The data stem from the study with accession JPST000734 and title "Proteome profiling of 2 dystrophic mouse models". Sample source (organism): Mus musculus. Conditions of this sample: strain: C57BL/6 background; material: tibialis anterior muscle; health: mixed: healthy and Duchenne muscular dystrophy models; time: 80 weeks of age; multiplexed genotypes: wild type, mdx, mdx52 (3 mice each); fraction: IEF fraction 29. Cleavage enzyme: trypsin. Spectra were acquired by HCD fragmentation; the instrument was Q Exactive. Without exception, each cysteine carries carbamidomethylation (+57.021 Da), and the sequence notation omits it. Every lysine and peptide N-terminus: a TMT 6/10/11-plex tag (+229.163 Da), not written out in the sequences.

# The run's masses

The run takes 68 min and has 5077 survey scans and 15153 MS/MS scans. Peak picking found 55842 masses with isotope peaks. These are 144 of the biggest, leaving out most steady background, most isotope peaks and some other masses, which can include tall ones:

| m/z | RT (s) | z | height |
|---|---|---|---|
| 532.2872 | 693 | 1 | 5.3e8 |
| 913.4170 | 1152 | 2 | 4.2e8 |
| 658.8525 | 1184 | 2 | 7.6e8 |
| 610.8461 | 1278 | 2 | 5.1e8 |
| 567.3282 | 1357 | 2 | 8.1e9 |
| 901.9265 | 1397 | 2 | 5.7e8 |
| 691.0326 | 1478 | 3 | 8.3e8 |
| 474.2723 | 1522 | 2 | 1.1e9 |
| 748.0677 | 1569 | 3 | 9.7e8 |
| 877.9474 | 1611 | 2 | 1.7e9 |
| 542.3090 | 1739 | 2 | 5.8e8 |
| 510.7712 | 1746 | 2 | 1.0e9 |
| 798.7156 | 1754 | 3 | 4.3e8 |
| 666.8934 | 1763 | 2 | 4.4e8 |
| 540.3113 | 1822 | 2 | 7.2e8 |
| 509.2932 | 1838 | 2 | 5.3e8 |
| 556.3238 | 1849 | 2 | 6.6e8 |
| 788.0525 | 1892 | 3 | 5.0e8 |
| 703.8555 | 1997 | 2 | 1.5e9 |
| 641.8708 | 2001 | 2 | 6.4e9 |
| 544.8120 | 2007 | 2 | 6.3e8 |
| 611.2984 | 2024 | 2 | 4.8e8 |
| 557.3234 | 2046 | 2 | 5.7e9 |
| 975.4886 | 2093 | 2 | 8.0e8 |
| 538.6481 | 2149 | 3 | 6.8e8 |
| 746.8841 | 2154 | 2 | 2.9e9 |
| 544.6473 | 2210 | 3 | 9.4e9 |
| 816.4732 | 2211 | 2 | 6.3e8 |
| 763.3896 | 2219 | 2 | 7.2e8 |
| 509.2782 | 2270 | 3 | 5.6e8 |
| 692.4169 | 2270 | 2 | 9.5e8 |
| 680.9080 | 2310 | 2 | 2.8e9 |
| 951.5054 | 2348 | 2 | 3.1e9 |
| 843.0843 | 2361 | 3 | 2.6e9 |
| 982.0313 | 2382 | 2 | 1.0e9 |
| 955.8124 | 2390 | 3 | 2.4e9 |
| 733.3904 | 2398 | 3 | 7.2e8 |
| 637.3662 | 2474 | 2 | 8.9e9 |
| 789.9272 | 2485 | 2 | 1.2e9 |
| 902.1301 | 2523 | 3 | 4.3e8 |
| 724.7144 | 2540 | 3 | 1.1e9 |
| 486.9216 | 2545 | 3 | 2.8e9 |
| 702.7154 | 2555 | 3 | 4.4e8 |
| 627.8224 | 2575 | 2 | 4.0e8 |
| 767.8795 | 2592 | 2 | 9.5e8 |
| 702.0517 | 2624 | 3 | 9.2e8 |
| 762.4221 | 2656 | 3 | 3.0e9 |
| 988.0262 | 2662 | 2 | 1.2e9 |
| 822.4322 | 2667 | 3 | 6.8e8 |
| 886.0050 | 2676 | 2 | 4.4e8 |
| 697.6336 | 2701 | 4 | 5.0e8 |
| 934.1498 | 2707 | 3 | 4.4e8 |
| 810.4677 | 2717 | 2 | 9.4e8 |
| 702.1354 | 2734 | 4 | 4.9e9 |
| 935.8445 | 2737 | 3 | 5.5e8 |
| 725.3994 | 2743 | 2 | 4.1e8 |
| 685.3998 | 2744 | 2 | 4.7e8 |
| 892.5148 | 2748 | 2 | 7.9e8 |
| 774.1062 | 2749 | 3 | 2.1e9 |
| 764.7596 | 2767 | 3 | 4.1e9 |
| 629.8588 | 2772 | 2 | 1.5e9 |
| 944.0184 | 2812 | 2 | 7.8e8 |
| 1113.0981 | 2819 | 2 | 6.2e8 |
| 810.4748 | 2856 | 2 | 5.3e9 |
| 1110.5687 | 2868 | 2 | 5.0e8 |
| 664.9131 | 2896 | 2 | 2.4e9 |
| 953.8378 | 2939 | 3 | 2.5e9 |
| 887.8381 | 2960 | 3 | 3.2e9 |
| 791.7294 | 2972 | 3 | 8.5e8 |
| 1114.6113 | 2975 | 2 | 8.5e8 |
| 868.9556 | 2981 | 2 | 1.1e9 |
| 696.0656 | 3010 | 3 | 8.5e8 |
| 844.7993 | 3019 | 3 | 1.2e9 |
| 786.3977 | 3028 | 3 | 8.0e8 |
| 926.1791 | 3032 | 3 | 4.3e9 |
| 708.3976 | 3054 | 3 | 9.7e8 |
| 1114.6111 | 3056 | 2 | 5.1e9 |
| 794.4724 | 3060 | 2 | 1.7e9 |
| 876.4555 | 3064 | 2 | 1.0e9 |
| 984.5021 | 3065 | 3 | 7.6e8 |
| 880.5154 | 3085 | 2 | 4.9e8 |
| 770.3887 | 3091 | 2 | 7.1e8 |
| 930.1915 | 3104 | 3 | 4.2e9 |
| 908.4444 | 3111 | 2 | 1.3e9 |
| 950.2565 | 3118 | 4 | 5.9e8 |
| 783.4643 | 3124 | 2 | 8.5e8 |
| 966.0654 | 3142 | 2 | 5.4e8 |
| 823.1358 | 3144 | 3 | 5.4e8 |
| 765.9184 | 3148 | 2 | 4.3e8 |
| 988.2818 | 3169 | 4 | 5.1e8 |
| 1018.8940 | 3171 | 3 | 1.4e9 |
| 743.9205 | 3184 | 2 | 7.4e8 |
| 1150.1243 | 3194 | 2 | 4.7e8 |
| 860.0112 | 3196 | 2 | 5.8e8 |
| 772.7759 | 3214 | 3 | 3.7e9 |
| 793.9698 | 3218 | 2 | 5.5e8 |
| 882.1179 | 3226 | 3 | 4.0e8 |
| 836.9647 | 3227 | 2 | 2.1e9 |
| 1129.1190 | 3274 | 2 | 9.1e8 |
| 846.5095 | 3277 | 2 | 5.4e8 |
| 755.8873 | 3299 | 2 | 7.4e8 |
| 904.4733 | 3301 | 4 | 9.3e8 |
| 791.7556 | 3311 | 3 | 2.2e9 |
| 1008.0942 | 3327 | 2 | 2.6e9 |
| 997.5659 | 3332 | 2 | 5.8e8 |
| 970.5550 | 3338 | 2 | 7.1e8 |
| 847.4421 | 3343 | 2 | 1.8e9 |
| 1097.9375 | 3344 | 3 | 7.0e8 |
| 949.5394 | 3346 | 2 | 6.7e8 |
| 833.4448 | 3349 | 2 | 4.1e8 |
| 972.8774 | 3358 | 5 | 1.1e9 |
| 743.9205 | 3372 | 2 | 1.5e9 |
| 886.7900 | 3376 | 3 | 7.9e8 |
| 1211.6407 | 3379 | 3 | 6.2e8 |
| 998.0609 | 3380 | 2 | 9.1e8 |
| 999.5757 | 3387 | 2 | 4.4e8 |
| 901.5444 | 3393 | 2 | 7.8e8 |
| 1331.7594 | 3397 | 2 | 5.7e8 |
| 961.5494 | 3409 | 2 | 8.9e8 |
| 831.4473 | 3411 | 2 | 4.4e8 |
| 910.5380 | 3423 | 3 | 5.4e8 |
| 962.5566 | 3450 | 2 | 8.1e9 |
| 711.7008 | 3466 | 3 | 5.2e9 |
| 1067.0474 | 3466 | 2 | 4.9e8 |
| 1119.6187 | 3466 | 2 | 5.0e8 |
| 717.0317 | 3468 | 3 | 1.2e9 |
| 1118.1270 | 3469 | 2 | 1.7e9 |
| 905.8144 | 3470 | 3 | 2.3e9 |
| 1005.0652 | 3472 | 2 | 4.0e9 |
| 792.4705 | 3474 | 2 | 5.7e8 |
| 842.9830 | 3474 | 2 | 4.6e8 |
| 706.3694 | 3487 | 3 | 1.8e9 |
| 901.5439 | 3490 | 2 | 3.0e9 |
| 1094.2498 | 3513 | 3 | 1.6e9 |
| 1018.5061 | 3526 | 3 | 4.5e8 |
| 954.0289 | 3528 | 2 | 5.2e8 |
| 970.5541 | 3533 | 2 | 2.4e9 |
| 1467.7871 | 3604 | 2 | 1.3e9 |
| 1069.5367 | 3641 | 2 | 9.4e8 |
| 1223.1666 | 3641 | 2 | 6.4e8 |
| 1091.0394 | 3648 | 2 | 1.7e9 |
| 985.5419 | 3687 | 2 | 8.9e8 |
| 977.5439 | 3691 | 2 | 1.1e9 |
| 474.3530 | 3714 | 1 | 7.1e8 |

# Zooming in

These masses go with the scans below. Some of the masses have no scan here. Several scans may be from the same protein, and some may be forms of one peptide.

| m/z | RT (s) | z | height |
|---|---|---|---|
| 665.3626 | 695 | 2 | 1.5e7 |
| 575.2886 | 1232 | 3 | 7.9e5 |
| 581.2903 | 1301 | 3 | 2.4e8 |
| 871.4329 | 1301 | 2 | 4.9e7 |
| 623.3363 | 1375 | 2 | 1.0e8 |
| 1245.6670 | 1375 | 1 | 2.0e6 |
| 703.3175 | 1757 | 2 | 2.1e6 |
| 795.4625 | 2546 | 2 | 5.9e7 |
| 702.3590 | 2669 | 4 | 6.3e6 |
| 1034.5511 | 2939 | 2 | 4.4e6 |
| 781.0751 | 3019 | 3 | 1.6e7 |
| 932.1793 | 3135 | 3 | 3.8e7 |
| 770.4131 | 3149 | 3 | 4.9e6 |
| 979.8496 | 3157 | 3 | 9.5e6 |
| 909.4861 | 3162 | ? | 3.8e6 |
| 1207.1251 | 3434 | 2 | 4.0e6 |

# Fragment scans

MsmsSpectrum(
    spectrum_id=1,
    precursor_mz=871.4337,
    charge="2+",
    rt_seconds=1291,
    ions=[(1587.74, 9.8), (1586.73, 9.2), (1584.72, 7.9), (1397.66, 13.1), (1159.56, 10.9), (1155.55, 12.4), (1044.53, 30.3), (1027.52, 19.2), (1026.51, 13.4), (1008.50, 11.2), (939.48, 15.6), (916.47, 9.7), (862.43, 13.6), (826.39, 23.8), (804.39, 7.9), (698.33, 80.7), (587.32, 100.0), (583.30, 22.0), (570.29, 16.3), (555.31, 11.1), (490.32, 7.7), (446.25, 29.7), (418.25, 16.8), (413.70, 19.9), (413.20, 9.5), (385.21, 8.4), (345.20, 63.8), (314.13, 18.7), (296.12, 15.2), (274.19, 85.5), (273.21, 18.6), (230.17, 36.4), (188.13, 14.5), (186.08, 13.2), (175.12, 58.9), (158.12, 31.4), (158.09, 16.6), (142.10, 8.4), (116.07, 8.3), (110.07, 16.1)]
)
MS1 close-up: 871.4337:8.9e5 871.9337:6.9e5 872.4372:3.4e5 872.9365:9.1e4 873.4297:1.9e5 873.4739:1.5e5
Explained peaks:
  175.12 y1 +R
  274.19 y2 +V
  587.32 y5 +PSE
  916.47 y8 +LSE
  1044.53 y9 +Q
  1159.56 y10 +D
  1397.66 y12 +TH
  345.20 b1 +D
  446.25 b2 +T
  583.30 b3 +H
  698.33 b4 +D
  826.39 b5 +Q
  939.48 b6 +L
  1026.51 b7 +S
  1155.55 b8 +E
  158.09 y1-NH3
  570.29 y5-NH3
  1008.50 b7-H2O
  418.25 a2
  555.31 a3
  862.43 precursor-H2O 2+
  296.12 internal-SEP-H2O
  314.13 internal-SEP
  413.20 internal-PSEV
  110.07 imm H
  230.17 tag ion
Proposed peptide: DTHDQLSEPSEVR, 0.99

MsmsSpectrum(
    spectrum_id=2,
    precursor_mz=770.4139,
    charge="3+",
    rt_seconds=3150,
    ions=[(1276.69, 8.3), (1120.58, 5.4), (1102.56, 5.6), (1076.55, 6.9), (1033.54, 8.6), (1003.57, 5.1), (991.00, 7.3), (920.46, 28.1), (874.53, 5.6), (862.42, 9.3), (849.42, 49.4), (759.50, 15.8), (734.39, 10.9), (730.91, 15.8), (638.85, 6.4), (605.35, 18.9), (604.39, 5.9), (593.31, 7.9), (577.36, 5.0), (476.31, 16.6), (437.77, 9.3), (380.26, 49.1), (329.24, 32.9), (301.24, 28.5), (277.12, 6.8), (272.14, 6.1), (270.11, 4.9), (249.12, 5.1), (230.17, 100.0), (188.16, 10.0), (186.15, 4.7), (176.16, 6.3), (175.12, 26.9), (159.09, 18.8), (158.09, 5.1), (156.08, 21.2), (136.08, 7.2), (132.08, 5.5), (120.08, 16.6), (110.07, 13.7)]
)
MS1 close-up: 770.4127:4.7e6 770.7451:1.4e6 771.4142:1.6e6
Explained peaks:
  175.12 y1 +R
  759.50 y4 +KLN
  380.26 y4 2+
  874.53 y5 +D
  437.77 y5 2+
  1003.57 y6 +E
  1276.69 y8 +SW
  638.85 y8 2+
  730.91 y10 2+ +AL
  991.00 y14 2+
  329.24 b1 +V
  476.31 b2 +F
  605.35 b3 +E
  734.39 b4 +E
  849.42 b5 +D
  920.46 b6 +A
  1033.54 b7 +L
  1120.58 b8 +S
  158.09 y1-NH3
  272.14 y2-NH3
  1102.56 b8-H2O
  301.24 a1
  577.36 a3
  249.12 internal-FE-CO
  277.12 internal-FE
  120.08 imm F
  159.09 imm W
  230.17 tag ion
Proposed peptide: VFEEDALSWEDKLNR, 0.99

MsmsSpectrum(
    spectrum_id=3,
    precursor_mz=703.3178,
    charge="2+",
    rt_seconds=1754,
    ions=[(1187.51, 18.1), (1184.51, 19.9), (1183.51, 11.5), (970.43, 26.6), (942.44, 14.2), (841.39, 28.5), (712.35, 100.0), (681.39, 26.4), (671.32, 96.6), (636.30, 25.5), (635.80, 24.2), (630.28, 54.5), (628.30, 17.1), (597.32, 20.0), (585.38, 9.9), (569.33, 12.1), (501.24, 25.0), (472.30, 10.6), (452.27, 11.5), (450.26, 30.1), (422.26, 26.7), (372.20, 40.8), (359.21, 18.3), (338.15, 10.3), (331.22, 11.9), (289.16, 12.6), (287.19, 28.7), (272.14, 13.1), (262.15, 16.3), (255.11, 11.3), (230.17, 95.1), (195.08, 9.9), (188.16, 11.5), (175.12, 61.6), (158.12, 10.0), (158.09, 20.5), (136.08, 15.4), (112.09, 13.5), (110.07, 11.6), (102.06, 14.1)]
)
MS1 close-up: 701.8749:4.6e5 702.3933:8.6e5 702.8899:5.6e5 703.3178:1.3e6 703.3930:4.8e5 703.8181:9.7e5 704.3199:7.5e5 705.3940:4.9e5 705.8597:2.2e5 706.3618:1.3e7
Explained peaks:
  175.12 y1 +R
  289.16 y2 +N
  287.19 b1 +G
  450.26 b2 +Y
  597.32 b3 +F
  712.35 b4 +D
  841.39 b5 +E
  970.43 b6 +E
  158.09 y1-NH3
  272.14 y2-NH3
  372.20 y3-CH4SO
  501.24 y4-CH4SO
  630.28 y5-CH4SO
  422.26 a2
  569.33 a3
  942.44 a6
  671.32 precursor-CH4SO 2+
  102.06 imm E
  112.09 imm R-NH3
  136.08 imm Y
  230.17 tag ion
Proposed peptide: GYFDEEM(+15.99)NR, 0.99

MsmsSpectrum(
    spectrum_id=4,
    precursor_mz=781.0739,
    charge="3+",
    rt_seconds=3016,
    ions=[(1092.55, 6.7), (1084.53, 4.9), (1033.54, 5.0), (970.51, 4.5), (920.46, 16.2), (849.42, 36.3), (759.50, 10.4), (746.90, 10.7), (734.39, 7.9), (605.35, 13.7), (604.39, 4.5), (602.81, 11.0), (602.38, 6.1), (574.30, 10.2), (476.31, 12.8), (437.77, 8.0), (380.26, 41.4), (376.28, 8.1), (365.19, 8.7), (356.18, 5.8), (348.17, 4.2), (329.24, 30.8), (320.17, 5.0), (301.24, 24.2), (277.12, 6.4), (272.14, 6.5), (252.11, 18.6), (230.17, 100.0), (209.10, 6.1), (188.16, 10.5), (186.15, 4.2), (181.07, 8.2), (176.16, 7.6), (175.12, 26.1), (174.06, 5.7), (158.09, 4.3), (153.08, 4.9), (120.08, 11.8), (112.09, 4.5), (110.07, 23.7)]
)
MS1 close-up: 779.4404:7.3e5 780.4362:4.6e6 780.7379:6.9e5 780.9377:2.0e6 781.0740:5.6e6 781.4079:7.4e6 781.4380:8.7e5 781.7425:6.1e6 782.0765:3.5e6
Relative to scan 2, this peptide measures about 31.98 Da heavier. Shared peaks include that scan's b4, b5, b6, b7, y1, y4, y4 2+ and y5 2+. Shifted by that mass, divided by the ion's charge: that scan's y10 2+ to 746.90.
Explained peaks:
  175.12 y1 +R
  759.50 y4 +KLN
  380.26 y4 2+
  437.77 y5 2+ +D
  746.90 y10 2+
  329.24 b1 +V
  476.31 b2 +F
  605.35 b3 +E
  734.39 b4 +E
  849.42 b5 +D
  920.46 b6 +A
  1033.54 b7 +L
  158.09 y1-NH3
  272.14 y2-NH3
  602.81 y7-NH3 2+
  301.24 a1
  277.12 internal-FE
  112.09 imm R-NH3
  120.08 imm F
  230.17 tag ion
Proposed peptide: VFEEDALSW(+31.99)EDKLNR, 0.85; alternatively none of these, 0.15

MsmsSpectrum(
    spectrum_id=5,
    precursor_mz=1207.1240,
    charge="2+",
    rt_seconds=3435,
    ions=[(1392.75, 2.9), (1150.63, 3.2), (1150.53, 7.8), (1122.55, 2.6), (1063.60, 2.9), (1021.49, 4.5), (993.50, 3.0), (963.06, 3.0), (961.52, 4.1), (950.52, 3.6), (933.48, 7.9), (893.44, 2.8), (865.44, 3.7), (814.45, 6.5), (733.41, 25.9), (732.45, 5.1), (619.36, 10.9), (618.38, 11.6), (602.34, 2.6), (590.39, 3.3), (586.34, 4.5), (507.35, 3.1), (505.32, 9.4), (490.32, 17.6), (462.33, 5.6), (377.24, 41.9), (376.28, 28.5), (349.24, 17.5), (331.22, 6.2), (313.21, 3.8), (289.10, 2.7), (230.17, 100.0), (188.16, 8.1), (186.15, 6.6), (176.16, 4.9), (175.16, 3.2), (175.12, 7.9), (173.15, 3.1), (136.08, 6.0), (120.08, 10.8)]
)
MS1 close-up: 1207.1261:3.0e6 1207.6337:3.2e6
Explained peaks:
  376.28 y1 +K
  505.32 y2 +E
  619.36 y3 +N
  732.45 y4 +I
  950.52 y5 +W(+31.99)
  1063.60 y6 +L
  1150.63 y7 +S
  1392.75 y9 +EL
  377.24 b1 +F
  490.32 b2 +L
  618.38 b3 +Q
  733.41 b4 +D
  893.44 b5 +C
  1021.49 b6 +Q
  1150.53 b7 +E
  602.34 y3-NH3
  933.48 y5-NH3
  349.24 a1
  462.33 a2
  590.39 a3
  865.44 a5
  993.50 a6
  1122.55 a7
  289.10 internal-CQ
  120.08 imm F
  230.17 tag ion
Proposed peptide: FLQDCQELSLW(+31.99)INEK, 0.90

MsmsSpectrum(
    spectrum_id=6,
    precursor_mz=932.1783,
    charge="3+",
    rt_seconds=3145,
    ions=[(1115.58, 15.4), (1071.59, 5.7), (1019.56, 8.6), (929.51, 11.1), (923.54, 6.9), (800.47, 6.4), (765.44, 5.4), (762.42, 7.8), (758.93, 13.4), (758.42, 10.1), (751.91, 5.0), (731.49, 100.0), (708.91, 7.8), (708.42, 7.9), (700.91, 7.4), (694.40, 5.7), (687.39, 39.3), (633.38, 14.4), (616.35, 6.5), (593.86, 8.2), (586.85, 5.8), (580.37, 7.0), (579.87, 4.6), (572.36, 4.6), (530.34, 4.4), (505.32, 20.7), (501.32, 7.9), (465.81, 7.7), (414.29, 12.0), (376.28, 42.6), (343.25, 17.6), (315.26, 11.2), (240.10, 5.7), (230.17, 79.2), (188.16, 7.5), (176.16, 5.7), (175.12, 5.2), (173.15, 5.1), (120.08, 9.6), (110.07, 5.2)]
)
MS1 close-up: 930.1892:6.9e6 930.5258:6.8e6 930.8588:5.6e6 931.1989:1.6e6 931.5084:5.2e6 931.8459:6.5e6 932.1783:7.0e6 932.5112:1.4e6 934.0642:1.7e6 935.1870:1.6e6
Explained peaks:
  376.28 y1 +K
  505.32 y2 +E
  633.38 y3 +Q
  762.42 y4 +E
  586.85 b6 2+
  616.35 y3-NH3
  230.17 tag ion
Proposed peptide: SKLEQQVDDLESSLEQEK selected as M+2, 0.90

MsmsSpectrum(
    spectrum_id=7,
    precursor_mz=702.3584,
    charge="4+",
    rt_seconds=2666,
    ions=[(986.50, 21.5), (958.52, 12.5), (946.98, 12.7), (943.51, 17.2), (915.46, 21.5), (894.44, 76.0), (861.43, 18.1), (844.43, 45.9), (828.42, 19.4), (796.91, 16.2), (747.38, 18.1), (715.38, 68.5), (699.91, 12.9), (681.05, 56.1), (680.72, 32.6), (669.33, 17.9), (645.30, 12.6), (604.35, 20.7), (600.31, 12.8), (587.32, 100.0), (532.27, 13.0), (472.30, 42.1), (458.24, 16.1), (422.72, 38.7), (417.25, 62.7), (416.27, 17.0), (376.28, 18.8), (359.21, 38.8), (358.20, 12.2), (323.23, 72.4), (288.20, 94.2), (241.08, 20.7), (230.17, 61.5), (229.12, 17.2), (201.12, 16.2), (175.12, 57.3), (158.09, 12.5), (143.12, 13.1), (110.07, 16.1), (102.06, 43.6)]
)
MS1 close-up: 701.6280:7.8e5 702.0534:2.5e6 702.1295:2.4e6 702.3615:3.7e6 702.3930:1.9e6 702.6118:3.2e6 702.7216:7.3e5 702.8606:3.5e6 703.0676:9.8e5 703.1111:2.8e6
Explained peaks: -
Proposed peptide: none found

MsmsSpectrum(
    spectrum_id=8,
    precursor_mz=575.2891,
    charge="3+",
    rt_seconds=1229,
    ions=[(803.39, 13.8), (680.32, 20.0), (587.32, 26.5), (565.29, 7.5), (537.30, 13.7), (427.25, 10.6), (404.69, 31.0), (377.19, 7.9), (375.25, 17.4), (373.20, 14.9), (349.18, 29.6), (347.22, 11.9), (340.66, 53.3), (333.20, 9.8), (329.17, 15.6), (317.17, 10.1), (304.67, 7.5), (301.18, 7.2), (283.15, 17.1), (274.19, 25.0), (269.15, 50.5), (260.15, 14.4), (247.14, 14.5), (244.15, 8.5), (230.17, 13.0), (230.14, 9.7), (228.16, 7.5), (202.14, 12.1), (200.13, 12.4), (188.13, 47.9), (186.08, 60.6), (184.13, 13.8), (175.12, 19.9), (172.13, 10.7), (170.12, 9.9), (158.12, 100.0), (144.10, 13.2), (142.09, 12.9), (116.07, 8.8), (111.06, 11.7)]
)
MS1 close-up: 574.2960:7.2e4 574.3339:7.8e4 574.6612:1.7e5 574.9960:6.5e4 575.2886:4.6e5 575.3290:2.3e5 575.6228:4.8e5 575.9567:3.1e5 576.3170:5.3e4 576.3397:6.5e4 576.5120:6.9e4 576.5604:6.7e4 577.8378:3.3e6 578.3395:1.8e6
Relative to scan 1, this peptide measures about 18.01 Da lighter. Recurring here: that scan's y1, y2 and y5. Shifted by that mass: scan 1's b3 to 565.29, b4 to 680.32.
Explained peaks:
  175.12 y1 +R
  274.19 y2 +V
  587.32 y5 +PSE
  803.39 y7 +SE
  565.29 b3 +D(-18.01)TH
  283.15 b3 2+
  680.32 b4 +D
  340.66 b4 2+
  404.69 b5 2+ +Q
  537.30 a3
  230.17 tag ion
Proposed peptide: D(-18.01)THDQLSEPSEVR, 0.70; alternatively DT(-18.01)HDQLSEPSEVR, 0.15; alternatively DTHD(-18.01)QLSEPSEVR, 0.10

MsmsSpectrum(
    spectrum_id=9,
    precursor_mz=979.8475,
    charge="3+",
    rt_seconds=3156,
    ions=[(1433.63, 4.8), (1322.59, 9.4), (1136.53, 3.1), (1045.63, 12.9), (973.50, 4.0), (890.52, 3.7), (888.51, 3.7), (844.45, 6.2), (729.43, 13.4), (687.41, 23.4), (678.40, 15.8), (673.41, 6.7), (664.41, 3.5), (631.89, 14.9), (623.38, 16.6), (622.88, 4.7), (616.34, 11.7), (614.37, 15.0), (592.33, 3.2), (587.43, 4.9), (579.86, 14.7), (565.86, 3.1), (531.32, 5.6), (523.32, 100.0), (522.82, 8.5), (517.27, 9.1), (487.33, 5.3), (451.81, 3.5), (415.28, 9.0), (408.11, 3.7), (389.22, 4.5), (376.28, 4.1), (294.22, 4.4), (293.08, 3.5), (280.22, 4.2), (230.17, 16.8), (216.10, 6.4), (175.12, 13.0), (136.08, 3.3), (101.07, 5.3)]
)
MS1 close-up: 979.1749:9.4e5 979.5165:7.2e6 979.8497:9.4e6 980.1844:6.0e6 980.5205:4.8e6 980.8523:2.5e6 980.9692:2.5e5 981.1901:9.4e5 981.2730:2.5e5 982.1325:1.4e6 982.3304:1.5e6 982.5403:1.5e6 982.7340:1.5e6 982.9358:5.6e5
Explained peaks:
  175.12 y1 +R
  587.43 b1 +K
  294.22 b1 2+
  415.28 b3 2+ +LE
  1045.63 b5 +TD
  523.32 b5 2+
  579.86 b6 2+ +L
  973.50 precursor-NH3 3+
  101.07 imm Q
  230.17 tag ion
Proposed peptide: KLETDLTQLQSEVEDACRDAR selected as M+2, 0.75; alternatively none of these, 0.25

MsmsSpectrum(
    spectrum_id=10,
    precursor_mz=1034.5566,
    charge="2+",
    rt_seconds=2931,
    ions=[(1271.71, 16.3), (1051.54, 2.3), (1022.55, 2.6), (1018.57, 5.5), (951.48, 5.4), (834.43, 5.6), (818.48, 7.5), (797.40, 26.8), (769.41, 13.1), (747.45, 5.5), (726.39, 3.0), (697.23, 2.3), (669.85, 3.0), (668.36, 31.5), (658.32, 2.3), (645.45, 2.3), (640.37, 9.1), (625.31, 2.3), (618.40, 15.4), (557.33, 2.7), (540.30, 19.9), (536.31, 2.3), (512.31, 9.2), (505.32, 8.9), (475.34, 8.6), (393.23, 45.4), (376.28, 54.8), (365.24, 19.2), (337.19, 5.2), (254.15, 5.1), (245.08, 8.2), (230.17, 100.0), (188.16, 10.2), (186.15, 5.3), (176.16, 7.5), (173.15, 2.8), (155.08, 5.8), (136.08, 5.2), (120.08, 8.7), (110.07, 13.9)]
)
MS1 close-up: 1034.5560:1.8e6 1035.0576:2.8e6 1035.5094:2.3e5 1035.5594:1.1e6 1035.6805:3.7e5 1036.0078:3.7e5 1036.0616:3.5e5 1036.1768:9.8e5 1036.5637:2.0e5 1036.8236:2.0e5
Explained peaks:
  376.28 y1 +K
  505.32 y2 +E
  618.40 y3 +L
  747.45 y4 +E
  818.48 y5 +A
  1018.57 y7 +AE
  1271.71 y10 +PGV
  393.23 b1 +Y
  540.30 b2 +F
  668.36 b3 +Q
  797.40 b4 +E
  951.48 b6 +PG
  365.24 a1
  512.31 a2
  640.37 a3
  769.41 a4
  155.08 internal-PG
  254.15 internal-PGV
  120.08 imm F
  136.08 imm Y
  230.17 tag ion
Proposed peptide: YFQEPGVAEAELEK, 0.99

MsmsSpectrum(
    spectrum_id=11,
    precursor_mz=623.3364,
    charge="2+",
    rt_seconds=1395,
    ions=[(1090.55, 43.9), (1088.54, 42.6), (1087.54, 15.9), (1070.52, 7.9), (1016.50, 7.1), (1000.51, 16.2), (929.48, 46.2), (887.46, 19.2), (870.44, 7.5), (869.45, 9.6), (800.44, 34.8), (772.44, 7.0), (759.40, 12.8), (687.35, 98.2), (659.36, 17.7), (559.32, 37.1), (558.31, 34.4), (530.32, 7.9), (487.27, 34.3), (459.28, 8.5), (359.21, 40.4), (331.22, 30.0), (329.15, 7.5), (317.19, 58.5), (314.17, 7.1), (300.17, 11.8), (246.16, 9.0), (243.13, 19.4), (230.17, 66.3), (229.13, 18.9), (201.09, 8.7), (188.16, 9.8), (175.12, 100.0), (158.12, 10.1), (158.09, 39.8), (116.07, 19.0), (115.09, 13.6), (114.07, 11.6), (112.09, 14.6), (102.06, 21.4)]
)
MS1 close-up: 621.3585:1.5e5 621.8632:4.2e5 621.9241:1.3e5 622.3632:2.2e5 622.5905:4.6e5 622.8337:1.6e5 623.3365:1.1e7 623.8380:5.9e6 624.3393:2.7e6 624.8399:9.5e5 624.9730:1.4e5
Explained peaks:
  175.12 y1 +R
  246.16 y2 +A
  317.19 y3 +A
  559.32 y5 +LE
  759.40 y7 +AE
  887.46 y8 +Q
  359.21 b1 +E
  487.27 b2 +Q
  558.31 b3 +A
  687.35 b4 +E
  800.44 b5 +L
  929.48 b6 +E
  1000.51 b7 +A
  158.09 y1-NH3
  229.13 y2-NH3
  300.17 y3-NH3
  869.45 y8-H2O
  870.44 y8-NH3
  331.22 a1
  459.28 a2
  530.32 a3
  659.36 a4
  772.44 a5
  201.09 internal-AE
  243.13 internal-EL
  314.17 internal-AEL
  329.15 internal-QAE
  102.06 imm E
  112.09 imm R-NH3
  230.17 tag ion
Proposed peptide: EQAELEAAR, 0.99

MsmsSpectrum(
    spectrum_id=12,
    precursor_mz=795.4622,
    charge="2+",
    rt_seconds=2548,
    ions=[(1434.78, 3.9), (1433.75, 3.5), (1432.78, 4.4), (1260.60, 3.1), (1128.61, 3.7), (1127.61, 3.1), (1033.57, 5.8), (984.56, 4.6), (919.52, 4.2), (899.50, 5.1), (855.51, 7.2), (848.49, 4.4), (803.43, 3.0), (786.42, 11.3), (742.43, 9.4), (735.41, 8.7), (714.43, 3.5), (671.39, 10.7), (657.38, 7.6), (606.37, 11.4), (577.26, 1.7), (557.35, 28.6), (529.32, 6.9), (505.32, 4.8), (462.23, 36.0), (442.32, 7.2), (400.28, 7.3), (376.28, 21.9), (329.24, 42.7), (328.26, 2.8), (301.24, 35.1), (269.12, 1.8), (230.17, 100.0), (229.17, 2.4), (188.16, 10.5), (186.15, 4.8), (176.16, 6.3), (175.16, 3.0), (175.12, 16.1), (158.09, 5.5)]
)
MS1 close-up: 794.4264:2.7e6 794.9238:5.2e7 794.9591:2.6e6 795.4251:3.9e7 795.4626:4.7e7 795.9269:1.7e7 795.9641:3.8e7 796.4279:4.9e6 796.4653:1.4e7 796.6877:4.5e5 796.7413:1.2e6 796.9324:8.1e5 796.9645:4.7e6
Explained peaks:
  376.28 y1 +K
  505.32 y2 +E
  606.37 y3 +T
  735.41 y4 +E
  848.49 y5 +I
  919.52 y6 +A
  1033.57 y7 +N
  329.24 b1 +V
  442.32 b2 +L
  557.35 b3 +D
  671.39 b4 +N
  742.43 b5 +A
  855.51 b6 +I
  984.56 b7 +E
  301.24 a1
  714.43 a5
  230.17 tag ion
Proposed peptide: VLDNAIETEK, 0.99
Further peaks fit a co-eluting peptide: VAEQELLDASER/2 at m/z 794.92, with y1 175.12, b2 400.28, y4 462.23, b3 529.32, y5 577.26, b4 657.38, b5 786.42, y7 803.43, b6 899.50, b8 1127.61, y11 1260.60

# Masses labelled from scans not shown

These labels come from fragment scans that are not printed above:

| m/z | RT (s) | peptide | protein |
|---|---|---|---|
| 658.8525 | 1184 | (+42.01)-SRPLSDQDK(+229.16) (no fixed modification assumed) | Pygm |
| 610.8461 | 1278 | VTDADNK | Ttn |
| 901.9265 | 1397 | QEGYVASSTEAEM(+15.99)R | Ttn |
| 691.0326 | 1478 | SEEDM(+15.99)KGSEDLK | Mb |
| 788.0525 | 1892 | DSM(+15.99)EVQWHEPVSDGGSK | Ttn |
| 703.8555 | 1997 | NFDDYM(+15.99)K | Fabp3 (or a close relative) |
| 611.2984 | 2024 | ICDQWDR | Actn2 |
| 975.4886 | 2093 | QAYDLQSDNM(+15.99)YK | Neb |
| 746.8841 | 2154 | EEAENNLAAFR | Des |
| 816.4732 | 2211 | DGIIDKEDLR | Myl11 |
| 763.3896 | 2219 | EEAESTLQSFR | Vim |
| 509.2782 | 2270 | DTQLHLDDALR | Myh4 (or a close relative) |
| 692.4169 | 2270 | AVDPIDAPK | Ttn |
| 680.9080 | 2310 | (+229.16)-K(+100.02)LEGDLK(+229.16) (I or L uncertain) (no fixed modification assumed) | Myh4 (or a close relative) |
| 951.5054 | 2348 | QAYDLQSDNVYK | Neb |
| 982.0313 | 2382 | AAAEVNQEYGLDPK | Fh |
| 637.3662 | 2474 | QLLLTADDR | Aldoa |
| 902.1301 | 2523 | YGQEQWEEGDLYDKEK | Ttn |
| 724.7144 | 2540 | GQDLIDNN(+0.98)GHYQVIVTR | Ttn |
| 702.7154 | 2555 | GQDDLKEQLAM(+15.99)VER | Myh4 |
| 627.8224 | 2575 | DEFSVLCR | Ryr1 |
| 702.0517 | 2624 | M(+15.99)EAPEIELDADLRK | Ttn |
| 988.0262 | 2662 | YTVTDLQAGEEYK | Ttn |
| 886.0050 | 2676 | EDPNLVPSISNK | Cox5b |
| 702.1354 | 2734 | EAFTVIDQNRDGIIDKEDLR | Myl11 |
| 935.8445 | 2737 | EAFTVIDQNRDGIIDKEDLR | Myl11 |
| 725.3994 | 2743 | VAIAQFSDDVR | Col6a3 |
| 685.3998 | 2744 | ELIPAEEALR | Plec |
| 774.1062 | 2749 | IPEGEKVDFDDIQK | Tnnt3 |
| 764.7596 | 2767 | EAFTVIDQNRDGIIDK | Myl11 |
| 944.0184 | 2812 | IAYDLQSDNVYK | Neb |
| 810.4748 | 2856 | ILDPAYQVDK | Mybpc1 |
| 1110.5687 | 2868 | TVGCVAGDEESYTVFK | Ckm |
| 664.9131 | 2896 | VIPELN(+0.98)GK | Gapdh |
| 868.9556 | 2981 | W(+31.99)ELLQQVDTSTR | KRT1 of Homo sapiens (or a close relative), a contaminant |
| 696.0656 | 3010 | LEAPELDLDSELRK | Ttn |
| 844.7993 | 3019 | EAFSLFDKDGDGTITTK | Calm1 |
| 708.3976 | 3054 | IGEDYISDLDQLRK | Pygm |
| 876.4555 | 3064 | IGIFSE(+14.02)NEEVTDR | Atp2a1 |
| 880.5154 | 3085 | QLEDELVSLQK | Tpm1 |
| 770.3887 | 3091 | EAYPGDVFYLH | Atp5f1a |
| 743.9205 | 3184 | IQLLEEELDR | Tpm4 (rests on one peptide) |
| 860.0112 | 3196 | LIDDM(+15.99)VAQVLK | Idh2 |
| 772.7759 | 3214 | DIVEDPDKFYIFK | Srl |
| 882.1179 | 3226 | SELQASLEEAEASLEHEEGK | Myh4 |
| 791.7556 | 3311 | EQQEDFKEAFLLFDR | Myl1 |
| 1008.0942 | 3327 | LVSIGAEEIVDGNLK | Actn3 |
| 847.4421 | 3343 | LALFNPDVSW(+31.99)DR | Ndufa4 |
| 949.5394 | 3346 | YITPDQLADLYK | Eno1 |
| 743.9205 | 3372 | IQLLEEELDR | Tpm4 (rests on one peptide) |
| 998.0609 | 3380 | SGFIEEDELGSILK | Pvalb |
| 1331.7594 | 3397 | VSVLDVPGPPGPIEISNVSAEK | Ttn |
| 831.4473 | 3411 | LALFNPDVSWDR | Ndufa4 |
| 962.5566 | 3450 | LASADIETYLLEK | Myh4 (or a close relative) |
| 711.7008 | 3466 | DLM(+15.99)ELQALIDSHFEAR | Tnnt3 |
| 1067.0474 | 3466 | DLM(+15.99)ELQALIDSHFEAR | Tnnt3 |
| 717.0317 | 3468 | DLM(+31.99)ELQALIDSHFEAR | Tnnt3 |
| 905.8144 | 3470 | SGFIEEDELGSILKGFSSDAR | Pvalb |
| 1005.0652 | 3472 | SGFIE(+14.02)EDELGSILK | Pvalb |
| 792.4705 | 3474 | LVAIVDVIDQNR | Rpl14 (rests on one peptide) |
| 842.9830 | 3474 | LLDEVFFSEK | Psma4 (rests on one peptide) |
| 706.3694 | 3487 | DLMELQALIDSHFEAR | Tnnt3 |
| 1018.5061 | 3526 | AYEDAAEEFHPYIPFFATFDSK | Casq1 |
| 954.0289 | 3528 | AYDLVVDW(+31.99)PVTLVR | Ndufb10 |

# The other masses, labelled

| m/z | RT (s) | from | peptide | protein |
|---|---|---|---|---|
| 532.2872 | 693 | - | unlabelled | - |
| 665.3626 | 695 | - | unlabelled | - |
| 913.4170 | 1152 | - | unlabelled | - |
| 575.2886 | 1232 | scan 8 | D(-18.01)THDQLSEPSEVR (site uncertain) | Plec |
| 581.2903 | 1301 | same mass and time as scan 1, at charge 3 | DTHDQLSEPSEVR | Plec |
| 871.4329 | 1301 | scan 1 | DTHDQLSEPSEVR | Plec |
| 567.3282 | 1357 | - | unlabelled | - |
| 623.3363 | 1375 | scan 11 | EQAELEAAR | Plec |
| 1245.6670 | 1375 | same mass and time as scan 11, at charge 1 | EQAELEAAR | Plec |
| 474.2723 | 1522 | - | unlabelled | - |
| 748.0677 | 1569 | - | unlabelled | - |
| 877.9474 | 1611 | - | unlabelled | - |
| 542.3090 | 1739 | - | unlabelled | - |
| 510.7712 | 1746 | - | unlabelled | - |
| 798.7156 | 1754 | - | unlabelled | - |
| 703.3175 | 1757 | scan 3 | GYFDEEM(+15.99)NR | Plec |
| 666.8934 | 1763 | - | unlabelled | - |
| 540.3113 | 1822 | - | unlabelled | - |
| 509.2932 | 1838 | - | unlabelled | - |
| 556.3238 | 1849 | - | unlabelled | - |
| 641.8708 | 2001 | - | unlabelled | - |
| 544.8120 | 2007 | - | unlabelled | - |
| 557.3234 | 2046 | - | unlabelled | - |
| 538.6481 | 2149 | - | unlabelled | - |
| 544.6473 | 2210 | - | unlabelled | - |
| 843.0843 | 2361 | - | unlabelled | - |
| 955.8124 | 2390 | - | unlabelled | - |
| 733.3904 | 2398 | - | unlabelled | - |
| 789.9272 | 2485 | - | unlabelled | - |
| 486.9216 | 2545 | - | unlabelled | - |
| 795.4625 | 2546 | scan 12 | VLDNAIETEK | Sptbn1 |
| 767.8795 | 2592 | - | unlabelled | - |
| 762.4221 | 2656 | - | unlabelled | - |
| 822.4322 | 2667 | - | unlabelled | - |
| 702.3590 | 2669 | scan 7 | unlabelled | - |
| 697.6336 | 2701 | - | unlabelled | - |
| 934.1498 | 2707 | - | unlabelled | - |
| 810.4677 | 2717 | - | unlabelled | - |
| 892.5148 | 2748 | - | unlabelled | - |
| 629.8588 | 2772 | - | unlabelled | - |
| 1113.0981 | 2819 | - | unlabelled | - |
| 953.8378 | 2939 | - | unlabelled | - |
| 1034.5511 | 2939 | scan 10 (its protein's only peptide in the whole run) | YFQEPGVAEAELEK | Ephx2 (rests on one peptide) |
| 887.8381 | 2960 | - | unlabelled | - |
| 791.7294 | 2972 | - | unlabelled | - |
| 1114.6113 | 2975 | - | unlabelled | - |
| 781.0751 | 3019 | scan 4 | VFEEDALSW(+31.99)EDKLNR | Dync1h1 |
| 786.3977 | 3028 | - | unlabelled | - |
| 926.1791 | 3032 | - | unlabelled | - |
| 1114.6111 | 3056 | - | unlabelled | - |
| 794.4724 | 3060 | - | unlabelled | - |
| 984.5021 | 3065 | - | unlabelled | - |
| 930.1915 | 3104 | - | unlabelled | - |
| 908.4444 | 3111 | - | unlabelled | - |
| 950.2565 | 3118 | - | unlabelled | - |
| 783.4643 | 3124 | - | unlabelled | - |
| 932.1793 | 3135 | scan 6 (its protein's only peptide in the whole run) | SKLEQQVDDLESSLEQEK selected as M+2 | Myh3 (rests on one peptide) |
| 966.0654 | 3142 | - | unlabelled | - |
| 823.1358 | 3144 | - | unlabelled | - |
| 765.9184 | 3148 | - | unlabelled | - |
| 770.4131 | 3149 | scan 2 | VFEEDALSWEDKLNR | Dync1h1 |
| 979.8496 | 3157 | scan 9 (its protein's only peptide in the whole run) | KLETDLTQLQSEVEDACRDAR selected as M+2 (uncertain) | Myh3, if the peptide is right (rests on one peptide) |
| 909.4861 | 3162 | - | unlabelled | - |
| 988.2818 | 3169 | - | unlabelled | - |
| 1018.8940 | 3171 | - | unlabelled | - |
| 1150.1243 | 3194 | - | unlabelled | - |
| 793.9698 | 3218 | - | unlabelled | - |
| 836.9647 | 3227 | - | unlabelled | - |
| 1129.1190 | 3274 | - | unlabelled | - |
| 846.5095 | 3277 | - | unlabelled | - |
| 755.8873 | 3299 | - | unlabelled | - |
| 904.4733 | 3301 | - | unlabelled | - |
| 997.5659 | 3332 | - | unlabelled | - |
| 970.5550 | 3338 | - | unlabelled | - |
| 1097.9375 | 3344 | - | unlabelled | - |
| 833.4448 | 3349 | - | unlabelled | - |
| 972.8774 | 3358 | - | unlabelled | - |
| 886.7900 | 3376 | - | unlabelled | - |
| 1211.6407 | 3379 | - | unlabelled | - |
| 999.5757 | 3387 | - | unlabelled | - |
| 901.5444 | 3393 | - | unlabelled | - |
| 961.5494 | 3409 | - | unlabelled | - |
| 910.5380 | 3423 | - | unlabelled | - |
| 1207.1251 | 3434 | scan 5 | FLQDCQELSLW(+31.99)INEK | Sptbn1 |
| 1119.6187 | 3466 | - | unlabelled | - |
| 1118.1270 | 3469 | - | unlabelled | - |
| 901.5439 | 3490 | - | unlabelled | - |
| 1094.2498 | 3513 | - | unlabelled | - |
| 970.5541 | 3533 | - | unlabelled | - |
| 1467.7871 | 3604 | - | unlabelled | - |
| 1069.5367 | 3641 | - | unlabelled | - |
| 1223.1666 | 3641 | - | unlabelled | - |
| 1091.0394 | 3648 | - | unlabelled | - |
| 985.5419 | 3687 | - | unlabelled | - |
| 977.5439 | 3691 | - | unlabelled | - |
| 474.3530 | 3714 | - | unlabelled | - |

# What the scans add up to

- Scans 1, 3, 8 and 11: 3 peptides of Plectin (Plec, Q9QXS1). These scans cover residues 2108-2116, 2977-2985 and 3976-3988 of its 4691 residues.
- Scans 5 and 12: 2 peptides of Spectrin beta chain, non-erythrocytic 1 (Sptbn1, Q62261). These scans cover residues 293-302 and 1280-1294 of its 2363 residues.